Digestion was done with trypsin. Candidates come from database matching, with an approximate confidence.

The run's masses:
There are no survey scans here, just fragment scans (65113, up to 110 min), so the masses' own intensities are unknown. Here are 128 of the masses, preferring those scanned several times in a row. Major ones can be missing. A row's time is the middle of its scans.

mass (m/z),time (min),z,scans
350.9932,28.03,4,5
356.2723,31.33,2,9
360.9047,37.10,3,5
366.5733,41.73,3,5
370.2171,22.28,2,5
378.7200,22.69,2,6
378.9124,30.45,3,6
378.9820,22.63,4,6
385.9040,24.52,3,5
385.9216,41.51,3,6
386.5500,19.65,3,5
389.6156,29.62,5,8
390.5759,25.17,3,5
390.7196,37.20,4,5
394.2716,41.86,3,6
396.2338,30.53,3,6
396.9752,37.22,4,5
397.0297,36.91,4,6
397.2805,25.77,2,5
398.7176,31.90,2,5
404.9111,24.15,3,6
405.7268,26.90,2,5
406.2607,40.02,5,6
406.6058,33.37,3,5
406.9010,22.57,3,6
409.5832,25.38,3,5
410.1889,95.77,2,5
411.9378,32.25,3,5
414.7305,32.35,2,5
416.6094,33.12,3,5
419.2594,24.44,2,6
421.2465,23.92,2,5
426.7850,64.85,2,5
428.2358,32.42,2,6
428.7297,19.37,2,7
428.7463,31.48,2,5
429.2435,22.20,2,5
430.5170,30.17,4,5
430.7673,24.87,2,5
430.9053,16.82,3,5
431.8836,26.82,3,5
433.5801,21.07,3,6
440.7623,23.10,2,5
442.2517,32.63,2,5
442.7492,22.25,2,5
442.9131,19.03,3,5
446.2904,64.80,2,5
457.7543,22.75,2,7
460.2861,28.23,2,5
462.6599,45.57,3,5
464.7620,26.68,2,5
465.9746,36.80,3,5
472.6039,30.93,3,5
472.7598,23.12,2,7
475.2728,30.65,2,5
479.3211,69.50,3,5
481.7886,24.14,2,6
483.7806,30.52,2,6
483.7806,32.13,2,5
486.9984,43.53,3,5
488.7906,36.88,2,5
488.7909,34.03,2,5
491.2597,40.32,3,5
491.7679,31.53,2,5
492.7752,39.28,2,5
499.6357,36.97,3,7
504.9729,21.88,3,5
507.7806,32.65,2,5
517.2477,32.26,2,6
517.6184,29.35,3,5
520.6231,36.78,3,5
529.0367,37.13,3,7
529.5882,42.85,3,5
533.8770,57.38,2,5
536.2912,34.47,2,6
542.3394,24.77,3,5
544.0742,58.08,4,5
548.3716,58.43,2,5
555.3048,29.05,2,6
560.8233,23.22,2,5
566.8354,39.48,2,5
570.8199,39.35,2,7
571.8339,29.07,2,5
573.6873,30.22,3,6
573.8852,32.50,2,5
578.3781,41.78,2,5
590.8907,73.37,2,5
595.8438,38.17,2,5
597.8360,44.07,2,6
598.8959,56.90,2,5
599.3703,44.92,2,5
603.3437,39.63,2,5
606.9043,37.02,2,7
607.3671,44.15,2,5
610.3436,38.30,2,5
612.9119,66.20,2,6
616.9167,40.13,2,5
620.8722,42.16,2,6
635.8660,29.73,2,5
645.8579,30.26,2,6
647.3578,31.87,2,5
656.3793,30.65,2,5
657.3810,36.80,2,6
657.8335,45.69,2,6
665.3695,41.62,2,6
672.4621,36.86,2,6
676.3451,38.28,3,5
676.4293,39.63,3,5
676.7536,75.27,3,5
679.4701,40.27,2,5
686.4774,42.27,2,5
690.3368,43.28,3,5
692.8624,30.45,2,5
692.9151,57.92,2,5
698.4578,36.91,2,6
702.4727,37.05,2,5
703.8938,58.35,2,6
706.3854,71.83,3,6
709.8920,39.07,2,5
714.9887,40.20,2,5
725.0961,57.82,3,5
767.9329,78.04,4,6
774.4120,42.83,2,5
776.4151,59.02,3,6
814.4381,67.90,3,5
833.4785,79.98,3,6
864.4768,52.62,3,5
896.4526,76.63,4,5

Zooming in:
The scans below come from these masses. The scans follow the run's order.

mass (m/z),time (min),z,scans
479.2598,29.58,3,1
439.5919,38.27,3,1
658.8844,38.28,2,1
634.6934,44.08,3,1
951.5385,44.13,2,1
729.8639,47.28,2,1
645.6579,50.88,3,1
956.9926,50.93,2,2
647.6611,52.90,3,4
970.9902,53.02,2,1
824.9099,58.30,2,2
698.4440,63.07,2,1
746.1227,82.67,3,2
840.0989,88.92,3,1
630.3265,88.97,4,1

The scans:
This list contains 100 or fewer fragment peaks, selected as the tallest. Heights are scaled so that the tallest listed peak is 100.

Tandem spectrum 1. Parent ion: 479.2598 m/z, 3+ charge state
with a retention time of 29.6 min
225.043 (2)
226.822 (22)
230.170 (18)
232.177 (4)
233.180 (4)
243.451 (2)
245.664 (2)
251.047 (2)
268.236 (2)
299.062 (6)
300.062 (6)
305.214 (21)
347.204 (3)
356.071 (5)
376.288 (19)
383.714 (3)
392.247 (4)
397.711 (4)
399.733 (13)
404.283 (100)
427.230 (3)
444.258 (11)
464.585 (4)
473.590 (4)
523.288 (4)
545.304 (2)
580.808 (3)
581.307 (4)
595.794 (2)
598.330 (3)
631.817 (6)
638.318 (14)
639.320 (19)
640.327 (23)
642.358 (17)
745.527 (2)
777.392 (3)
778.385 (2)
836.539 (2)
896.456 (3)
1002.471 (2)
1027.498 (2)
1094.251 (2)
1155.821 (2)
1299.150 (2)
Peptide: (+304.21)-SMDRPTPATR - near certain, 99%
Labelled peaks: 305.214 whole tag; 642.358 y6; 638.318 b3; 399.733 y7++; 444.258 y4; 397.711 b4++; 392.247 b1; 523.288 b2; 581.307 b8++ M+1; 427.230 y4-NH3; 777.392 b4-NH3; 896.456 y8-NH3; 347.204 y3; 580.808 b8++; 1027.498 y9-NH3; 545.304 y5

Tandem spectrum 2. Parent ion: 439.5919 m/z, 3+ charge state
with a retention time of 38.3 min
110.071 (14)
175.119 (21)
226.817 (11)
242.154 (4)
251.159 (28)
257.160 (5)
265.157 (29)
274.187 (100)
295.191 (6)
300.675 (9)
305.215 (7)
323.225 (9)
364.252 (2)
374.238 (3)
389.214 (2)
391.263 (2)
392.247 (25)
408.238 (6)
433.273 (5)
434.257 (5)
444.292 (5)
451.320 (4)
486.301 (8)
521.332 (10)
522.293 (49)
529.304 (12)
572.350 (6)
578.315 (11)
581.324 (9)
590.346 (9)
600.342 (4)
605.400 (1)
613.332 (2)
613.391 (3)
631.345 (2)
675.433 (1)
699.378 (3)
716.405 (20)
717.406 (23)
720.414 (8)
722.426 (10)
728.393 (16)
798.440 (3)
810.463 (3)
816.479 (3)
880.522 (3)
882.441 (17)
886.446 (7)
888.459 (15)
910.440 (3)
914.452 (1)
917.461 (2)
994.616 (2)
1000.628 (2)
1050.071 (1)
Peptide: (+304.21)-QRPELDVR - near certain, 99%
Labelled peaks: 274.187 y2; 522.293 b6++; 175.119 y1; 728.393 y6; 305.215 whole tag; 572.350 b2-NH3; 408.238 b4++; 295.191 b2++; 257.160 y2-NH3; 433.273 b1; 798.440 b4-NH3; 613.332 y5-H2O; 389.214 y3; 631.345 y5

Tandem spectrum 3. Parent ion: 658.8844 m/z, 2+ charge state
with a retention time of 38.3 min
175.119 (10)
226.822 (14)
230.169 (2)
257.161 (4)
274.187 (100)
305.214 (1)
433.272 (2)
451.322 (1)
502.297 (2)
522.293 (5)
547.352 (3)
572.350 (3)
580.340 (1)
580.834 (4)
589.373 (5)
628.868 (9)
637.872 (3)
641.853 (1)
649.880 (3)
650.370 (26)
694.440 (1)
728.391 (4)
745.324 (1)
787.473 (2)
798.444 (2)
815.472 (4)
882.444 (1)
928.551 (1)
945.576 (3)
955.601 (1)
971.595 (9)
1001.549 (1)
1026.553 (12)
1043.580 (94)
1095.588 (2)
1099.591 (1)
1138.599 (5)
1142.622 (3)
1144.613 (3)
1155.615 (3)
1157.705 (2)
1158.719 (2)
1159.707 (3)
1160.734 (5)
Same neutral mass as scan 2, at another charge and at about the same time. Recurring here: that scan's b1, b6++, y1, y2 and y6.
Peptide: (+304.21)-QRPELDVR - near certain, 98%
Labelled peaks: 274.187 y2; 1043.580 b6; 650.370 precursor-NH3++; 1026.553 b6-NH3; 175.119 y1; 522.293 b6++; 589.373 b2; 257.161 y2-NH3; 728.391 y6; 815.472 b4; 649.880 precursor-H2O++; 572.350 b2-NH3; 502.297 y4; 787.473 a4; 433.272 b1; 798.444 b4-NH3; 928.551 b5; 305.214 whole tag

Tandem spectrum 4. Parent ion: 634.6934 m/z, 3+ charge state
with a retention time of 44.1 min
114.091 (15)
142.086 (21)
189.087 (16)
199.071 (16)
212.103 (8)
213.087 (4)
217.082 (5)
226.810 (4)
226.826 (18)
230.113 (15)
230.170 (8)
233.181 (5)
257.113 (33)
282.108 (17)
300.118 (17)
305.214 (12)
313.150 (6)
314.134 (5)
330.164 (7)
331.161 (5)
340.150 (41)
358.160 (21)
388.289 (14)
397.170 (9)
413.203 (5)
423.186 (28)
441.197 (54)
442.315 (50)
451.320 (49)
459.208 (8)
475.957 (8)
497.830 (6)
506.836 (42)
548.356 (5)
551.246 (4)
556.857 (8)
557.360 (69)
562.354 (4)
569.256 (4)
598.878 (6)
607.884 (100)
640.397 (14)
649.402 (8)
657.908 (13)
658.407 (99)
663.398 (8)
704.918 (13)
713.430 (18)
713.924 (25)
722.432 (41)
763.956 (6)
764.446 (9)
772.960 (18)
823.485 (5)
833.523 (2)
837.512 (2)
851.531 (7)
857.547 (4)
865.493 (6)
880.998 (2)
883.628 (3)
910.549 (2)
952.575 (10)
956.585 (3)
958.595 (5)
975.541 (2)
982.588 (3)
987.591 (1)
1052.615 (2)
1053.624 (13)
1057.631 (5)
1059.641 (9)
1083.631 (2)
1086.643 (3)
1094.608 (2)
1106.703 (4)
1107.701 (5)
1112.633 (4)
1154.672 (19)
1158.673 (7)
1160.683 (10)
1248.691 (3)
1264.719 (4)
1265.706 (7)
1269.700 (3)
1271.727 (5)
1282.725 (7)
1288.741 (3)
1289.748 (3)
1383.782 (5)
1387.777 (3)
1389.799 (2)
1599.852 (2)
Peptide: (+42.01)-VDTTQTTTEK(+304.21)K(+304.21) - near certain, 99%
Labelled peaks: 607.884 y5++; 658.407 y6++; 557.360 y4++; 441.197 b4-H2O; 442.315 y2++; 451.320 y1; 506.836 y3++; 722.432 y7++; 340.150 b3-H2O; 257.113 b2; 713.924 y7-NH3++; 142.086 b1; 358.160 b3; 713.430 y7-H2O++; 772.960 y8++; 199.071 internal DT-H2O; 189.087 internal DT-CO; 230.113 internal TQ; 114.091 a1; 305.214 whole tag; 764.446 y8-NH3++; 663.398 internal TEK(+304.21); 212.103 internal TQ-H2O; 649.402 y6-H2O++; 459.208 b4; 330.164 a3; 313.150 internal TTQ-H2O; 763.956 y8-H2O++; 598.878 y5-H2O++; 497.830 y3-H2O++; 331.161 internal TTQ; 548.356 y4-H2O++; 217.082 internal DT; 823.485 y9++; 562.354 internal EK(+304.21); 569.256 b5-H2O; 883.628 y2; 880.998 y10++

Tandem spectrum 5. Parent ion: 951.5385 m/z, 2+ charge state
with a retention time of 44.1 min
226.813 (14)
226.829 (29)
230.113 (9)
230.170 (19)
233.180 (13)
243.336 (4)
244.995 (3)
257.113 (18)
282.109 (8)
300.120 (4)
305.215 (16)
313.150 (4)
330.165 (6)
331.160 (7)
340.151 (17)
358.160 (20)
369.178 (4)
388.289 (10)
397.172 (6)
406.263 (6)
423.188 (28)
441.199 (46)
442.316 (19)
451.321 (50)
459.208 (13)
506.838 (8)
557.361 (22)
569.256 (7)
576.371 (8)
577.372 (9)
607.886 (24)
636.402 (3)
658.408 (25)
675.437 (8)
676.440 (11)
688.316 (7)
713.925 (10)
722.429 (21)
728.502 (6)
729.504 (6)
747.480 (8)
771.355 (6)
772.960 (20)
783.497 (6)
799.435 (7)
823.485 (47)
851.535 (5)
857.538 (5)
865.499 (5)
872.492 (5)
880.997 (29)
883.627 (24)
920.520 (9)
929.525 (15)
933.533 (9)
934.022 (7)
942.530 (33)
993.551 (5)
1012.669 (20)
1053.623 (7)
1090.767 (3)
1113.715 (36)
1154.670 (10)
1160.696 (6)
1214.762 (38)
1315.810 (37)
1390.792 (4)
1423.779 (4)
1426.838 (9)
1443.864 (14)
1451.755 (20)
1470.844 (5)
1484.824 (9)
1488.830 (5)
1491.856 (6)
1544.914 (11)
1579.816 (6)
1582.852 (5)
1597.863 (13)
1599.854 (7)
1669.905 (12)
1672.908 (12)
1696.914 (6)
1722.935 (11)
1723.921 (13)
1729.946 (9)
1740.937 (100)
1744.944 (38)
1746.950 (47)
The same neutral mass as scan 4, in a different charge state and at about the same time. The peaks in common include that scan's b4, y1, y2, y5++, y6++, y8++, y9++ and y10++.
Peptide: (+42.01)-VDTTQTTTEK(+304.21)K(+304.21) - near certain, 99%
Labelled peaks: 451.321 y1; 823.485 y9++; 441.199 b4-H2O; 1214.762 y5; 1315.810 y6; 1113.715 y4; 942.530 precursor-H2O++; 880.997 y10++; 658.408 y6++; 607.886 y5++; 883.627 y2; 358.160 b3; 1451.755 b10; 772.960 y8++; 1012.669 y3; 257.113 b2; 340.151 b3-H2O; 305.215 whole tag; 1443.864 y7; 459.208 b4; 1544.914 y8; 713.925 y7-NH3++; 1426.838 y7-NH3; 230.113 internal TQ; 688.316 b6; 331.160 internal TTQ; 569.256 b5-H2O; 771.355 b7-H2O; 330.165 a3; 872.492 y10-NH3++; 313.150 internal TTQ-H2O

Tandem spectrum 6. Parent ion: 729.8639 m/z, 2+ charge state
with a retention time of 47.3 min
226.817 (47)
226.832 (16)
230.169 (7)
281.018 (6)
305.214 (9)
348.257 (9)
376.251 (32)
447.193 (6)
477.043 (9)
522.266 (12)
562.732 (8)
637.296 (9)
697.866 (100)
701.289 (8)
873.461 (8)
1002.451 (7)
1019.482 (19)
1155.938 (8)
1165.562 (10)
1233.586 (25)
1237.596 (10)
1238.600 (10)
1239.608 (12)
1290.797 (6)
Peptide: (+304.21)-APGLDDM(+15.99)TYR - very likely, 90%
Labelled peaks: 697.866 precursor-CH4SO++; 376.251 b1; 1019.482 y9-CH4SO; 522.266 y4-CH4SO; 305.214 whole tag; 348.257 a1; 637.296 y5-CH4SO; 873.461 b6; 701.289 y5

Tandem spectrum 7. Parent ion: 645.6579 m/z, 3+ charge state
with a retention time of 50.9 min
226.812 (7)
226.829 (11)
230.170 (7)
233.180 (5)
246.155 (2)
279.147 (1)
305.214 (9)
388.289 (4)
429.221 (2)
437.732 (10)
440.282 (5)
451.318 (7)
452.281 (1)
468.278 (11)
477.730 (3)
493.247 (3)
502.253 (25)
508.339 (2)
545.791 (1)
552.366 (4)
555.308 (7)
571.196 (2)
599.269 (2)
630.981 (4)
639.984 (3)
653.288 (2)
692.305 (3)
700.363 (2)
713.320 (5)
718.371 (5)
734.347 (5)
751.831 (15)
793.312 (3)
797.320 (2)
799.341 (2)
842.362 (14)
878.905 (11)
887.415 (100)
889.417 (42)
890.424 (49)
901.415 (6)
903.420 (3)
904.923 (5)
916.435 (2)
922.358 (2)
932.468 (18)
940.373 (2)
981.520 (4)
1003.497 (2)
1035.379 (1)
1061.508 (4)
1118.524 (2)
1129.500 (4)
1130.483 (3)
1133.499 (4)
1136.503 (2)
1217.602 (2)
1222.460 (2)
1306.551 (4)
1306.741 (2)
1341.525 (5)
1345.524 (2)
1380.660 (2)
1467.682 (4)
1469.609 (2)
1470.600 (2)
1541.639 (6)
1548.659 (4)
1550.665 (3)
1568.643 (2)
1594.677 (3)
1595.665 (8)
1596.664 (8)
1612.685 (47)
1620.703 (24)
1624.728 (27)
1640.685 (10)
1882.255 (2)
Peptide: (+304.21)-YSYVDENGETK(+304.21) plus a sodium ion in place of a proton (+21.982 Da), site not determined - very likely, 90%
Labelled peaks: 502.253 y6++; 932.468 b5; 468.278 b1; 437.732 y5++; 305.214 whole tag; 451.318 y1; 555.308 b2; 734.347 y10++; 718.371 b3; 440.282 a1; 1467.682 y10; 1061.508 b6; 552.366 y2; 639.984 precursor-NH3+++; 493.247 y6-H2O++; 1380.660 y9; 1003.497 y6; 700.363 b3-H2O; 1217.602 y8; 429.221 y5-NH3++; 1118.524 y7

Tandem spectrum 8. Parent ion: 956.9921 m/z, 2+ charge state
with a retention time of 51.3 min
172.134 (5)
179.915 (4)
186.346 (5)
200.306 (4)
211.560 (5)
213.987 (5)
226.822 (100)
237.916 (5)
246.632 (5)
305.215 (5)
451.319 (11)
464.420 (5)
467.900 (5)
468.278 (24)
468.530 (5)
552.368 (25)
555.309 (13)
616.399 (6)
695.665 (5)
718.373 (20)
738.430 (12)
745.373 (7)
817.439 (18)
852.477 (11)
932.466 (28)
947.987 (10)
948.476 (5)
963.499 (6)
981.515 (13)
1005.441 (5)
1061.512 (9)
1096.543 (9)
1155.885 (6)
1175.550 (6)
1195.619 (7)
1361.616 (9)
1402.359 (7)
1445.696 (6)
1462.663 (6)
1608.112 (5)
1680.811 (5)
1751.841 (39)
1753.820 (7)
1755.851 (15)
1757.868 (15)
Relative to scan 7, this peptide measures about 21.98 Da lighter. Recurring here: that scan's b1, b2, b3, b5, b6, y1 and y2. Moved by the same mass: scan 7's y6 to 981.515, y7 to 1096.543, y8 to 1195.619, y10 to 1445.696.
Peptide: (+304.21)-YSYVDENGETK(+304.21) - near certain, 99%
Labelled peaks: 932.466 b5; 552.368 y2; 468.278 b1; 718.373 b3; 817.439 b4; 981.515 y6; 555.309 b2; 738.430 y4; 852.477 y5; 451.319 y1; 947.987 precursor-H2O++; 1061.512 b6; 1096.543 y7; 1361.616 b9; 1195.619 y8; 1462.663 b10; 1175.550 b7; 963.499 y6-H2O; 1445.696 y10; 948.476 precursor-NH3++; 305.215 whole tag

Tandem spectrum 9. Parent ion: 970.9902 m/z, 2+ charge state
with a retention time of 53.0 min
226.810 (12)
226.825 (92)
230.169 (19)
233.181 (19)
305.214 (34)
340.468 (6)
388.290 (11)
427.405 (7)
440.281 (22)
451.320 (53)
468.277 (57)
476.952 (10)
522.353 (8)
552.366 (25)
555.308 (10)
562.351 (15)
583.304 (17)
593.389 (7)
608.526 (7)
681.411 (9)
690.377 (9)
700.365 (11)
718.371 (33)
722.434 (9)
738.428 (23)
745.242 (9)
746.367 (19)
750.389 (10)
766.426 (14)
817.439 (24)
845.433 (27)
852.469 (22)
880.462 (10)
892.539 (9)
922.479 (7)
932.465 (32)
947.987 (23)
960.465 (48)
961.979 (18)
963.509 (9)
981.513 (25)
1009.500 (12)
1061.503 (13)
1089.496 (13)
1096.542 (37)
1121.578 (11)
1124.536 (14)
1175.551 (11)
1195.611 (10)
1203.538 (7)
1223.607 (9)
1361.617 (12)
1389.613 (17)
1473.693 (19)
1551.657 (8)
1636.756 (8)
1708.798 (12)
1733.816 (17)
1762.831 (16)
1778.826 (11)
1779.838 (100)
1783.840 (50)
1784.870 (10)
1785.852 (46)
Against scan 8, this peptide measures about 28.00 Da heavier. Recurring here: scan 8's b1, y1, y2, y4, y5, y6, y7 and y8. Shifted by that mass: scan 8's b2 to 583.304, b3 to 746.367, b4 to 845.433, b5 to 960.465, b6 to 1089.496.
Peptide: (+304.21)-YS(+27.99)YVDENGETK(+304.21) - likely, 80%
Labelled peaks: 468.277 b1; 451.320 y1; 960.465 b5; 1096.542 y7; 305.214 whole tag; 718.371 a3; 932.465 a5; 845.433 b4; 981.513 y6; 552.366 y2; 817.439 a4; 738.428 y4; 440.281 a1; 852.469 y5; 1473.693 y10; 746.367 b3; 961.979 precursor-H2O++; 1389.613 b9; 583.304 b2; 1061.503 a6; 1089.496 b6; 1361.617 a9; 1175.551 a7; 555.308 a2; 1195.611 y8; 963.509 y6-H2O; 681.411 y3; 1203.538 b7

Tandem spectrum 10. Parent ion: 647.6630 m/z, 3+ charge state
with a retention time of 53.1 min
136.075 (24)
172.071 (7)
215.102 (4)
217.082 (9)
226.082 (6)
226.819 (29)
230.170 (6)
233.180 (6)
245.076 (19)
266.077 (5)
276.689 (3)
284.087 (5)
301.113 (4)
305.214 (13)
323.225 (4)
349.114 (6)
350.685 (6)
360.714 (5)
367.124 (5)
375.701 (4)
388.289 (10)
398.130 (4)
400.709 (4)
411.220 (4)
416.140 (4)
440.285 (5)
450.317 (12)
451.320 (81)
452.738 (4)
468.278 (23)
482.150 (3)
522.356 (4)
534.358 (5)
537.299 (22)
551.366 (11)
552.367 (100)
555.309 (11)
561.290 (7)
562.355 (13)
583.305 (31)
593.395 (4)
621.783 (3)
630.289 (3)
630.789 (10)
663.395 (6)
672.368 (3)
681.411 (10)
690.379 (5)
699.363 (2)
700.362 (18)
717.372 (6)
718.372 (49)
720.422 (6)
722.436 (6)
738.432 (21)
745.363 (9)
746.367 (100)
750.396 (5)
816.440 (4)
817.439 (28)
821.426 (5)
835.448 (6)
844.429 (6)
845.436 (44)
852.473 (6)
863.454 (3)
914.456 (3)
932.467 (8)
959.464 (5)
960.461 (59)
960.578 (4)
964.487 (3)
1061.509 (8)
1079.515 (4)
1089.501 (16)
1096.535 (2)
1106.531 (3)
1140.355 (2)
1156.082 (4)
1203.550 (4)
Peptide: no reliable match

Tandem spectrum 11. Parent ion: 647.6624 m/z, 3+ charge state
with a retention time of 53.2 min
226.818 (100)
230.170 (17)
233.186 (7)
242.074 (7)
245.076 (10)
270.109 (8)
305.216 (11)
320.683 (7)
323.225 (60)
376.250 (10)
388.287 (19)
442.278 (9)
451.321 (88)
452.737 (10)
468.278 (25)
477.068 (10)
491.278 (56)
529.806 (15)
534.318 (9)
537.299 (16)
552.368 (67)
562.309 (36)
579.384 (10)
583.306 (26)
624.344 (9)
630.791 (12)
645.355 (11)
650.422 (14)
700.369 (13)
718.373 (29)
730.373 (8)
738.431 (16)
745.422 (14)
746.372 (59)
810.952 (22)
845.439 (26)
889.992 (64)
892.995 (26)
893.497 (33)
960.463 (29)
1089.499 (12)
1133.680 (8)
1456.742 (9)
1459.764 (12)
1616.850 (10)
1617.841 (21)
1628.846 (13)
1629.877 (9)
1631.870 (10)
Compared with scan 8, the neutral mass is about 28.00 Da heavier. Shared peaks include scan 8's b1, y1, y2 and y4. Moved by the same mass: scan 8's b2 to 583.306, b3 to 746.372, b4 to 845.439, b5 to 960.463, b6 to 1089.499.
Peptide: (+304.21)-YS(+27.99)YVDENGETK(+304.21) - very likely, 85%
Labelled peaks: 451.321 y1; 552.368 y2; 746.372 b3; 718.373 a3; 960.463 b5; 845.439 b4; 583.306 b2; 468.278 b1; 738.431 y4; 1089.499 b6; 305.216 whole tag

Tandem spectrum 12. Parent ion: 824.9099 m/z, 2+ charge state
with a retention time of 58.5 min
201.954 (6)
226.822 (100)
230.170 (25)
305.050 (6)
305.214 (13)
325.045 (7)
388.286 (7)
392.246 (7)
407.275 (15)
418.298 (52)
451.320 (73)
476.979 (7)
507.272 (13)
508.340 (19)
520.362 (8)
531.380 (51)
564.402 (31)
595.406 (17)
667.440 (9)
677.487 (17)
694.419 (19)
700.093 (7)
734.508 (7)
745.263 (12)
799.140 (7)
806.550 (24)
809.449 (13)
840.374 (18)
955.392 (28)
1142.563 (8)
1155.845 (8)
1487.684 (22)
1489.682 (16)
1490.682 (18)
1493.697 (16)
Peptide: (+304.21)-SDSMDDWGK(+304.21) - near certain, 99%
Labelled peaks: 451.320 y1; 955.392 b6; 508.340 y2; 694.419 y3; 840.374 b5; 305.214 whole tag; 507.272 b2; 809.449 y4; 392.246 b1

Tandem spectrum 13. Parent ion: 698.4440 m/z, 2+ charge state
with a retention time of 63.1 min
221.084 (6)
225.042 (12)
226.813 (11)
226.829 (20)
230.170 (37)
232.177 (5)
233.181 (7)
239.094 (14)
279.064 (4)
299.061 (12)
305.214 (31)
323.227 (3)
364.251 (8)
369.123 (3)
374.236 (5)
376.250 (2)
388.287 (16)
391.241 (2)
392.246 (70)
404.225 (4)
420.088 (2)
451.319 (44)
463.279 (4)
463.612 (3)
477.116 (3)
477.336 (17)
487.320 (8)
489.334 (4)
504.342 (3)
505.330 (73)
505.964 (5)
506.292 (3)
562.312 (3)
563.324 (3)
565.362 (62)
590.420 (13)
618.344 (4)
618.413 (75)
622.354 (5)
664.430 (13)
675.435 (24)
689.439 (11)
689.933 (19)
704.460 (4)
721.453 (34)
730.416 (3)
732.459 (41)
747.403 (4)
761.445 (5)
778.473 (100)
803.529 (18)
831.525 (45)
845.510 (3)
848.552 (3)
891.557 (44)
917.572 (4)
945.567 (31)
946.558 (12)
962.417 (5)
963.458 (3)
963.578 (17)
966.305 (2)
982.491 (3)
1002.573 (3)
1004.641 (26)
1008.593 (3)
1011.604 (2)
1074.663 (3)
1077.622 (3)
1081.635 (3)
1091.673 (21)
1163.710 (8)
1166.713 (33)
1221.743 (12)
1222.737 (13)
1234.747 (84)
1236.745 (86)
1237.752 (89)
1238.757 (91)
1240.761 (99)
Peptide: (+304.21)-SLLGGVNK(+304.21) - near certain, 99%
Labelled peaks: 778.473 y5; 618.413 b3; 505.330 b2; 392.246 b1; 565.362 y2; 831.525 b6; 451.319 y1; 891.557 y6; 732.459 b5; 721.453 y4; 945.567 b7; 305.214 whole tag; 1004.641 y7; 675.435 b4; 689.933 precursor-NH3++; 803.529 a6; 477.336 a2; 664.430 y3; 590.420 a3; 689.439 precursor-H2O++; 364.251 a1; 487.320 b2-H2O; 761.445 y5-NH3; 917.572 a7; 704.460 a5

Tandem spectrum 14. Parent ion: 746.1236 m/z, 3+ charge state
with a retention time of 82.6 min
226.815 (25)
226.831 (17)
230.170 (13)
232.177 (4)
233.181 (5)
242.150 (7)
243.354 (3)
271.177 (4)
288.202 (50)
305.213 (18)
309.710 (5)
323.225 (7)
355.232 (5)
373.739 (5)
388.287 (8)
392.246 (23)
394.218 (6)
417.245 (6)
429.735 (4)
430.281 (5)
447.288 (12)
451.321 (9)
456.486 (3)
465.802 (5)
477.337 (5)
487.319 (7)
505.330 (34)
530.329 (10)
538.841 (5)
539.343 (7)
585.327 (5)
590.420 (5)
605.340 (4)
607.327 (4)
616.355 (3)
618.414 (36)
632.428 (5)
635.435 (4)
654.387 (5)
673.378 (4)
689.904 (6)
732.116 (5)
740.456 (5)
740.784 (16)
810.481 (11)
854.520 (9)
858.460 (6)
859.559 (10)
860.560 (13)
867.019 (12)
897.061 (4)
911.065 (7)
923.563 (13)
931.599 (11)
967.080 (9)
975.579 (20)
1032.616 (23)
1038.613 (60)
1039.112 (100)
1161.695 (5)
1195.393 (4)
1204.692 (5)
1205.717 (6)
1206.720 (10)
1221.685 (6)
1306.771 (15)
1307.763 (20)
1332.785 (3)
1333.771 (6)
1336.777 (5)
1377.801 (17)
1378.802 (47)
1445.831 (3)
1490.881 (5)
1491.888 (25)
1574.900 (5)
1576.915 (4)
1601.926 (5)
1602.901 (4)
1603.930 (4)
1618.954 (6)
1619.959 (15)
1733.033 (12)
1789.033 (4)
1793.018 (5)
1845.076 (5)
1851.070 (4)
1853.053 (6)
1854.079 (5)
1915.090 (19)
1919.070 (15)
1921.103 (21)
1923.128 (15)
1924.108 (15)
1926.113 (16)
Peptide: (+304.21)-SLLQIATENK(+304.21)LEIR - near certain, 99%
Labelled peaks: 288.202 y2; 618.414 b3; 505.330 b2; 392.246 b1; 1307.763 y8 M+1; 305.213 whole tag; 1377.801 y9; 1306.771 y8; 859.559 b5; 530.329 y4; 487.319 b2-H2O; 1205.717 y7; 1618.954 y11; 417.245 y3; 590.420 a3; 355.232 internal LLQ; 538.841 y6++; 1490.881 y10; 1601.926 y11-NH3; 477.337 a2; 271.177 y2-NH3

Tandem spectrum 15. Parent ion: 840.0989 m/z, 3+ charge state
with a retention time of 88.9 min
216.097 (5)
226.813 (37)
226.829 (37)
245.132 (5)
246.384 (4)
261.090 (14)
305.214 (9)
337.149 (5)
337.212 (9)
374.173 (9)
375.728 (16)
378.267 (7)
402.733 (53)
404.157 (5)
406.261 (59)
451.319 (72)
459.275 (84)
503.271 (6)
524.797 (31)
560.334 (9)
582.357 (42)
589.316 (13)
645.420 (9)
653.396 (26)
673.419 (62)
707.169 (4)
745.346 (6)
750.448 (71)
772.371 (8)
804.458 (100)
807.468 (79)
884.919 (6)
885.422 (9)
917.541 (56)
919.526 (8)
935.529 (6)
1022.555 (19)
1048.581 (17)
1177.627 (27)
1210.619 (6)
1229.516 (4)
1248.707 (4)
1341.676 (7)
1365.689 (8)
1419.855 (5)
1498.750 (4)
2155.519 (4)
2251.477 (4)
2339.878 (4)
Peptide: (+304.21)-TPGLMLMEMGMSQGPAMK(+304.21) - near certain, 99%
Labelled peaks: 804.458 b5; 807.468 y5; 451.319 y1; 750.448 y4; 673.419 b4; 406.261 b1; 917.541 b6; 582.357 y2; 1177.627 b8; 653.396 y3; 1022.555 y7; 1048.581 b7; 375.728 y4++; 261.090 internal ME; 560.334 b3; 645.420 a4; 374.173 internal LME; 305.214 whole tag; 1365.689 b10; 378.267 a1; 935.529 y6; 1210.619 y9; 503.271 y7-NH3++; 404.157 internal GMSQ; 245.132 internal LM; 216.097 internal SQ

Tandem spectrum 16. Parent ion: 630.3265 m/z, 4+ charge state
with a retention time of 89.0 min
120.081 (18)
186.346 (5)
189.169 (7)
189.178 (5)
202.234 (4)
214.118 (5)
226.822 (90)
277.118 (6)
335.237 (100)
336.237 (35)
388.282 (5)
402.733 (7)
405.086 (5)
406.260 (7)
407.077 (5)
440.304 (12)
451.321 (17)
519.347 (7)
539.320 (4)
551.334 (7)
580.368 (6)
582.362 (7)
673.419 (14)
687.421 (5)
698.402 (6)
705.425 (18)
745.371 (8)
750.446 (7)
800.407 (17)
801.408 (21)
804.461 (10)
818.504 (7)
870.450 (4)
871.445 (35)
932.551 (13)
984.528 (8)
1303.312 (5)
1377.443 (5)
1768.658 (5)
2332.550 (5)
Same neutral mass as scan 15, in a different charge state and at about the same time. Shared peaks include scan 15's b1, b4, b5, y1, y2 and y4.
Peptide: (+304.21)-TPGLMLMEMGMSQGPAMK(+304.21) - very likely, 90%
Labelled peaks: 451.321 y1; 673.419 b4; 804.461 b5; 582.362 y2; 406.260 b1; 750.446 y4

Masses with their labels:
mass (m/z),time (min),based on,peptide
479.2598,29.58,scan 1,(+304.21)-SMDRPTPATR
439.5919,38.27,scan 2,(+304.21)-QRPELDVR
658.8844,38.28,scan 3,(+304.21)-QRPELDVR
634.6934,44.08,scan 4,(+42.01)-VDTTQTTTEK(+304.21)K(+304.21)
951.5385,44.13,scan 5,(+42.01)-VDTTQTTTEK(+304.21)K(+304.21)
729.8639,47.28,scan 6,(+304.21)-APGLDDM(+15.99)TYR
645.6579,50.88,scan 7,"(+304.21)-YSYVDENGETK(+304.21) and a sodium ion in place of a proton (+21.982 Da), position not fixed by the fragments"
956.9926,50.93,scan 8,(+304.21)-YSYVDENGETK(+304.21)
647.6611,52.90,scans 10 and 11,(+304.21)-YS(+27.99)YVDENGETK(+304.21)
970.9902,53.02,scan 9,(+304.21)-YS(+27.99)YVDENGETK(+304.21) (uncertain)
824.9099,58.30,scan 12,(+304.21)-SDSMDDWGK(+304.21)
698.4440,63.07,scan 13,(+304.21)-SLLGGVNK(+304.21)
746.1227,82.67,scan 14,(+304.21)-SLLQIATENK(+304.21)LEIR
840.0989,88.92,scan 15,(+304.21)-TPGLMLMEMGMSQGPAMK(+304.21)
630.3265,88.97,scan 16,(+304.21)-TPGLMLMEMGMSQGPAMK(+304.21)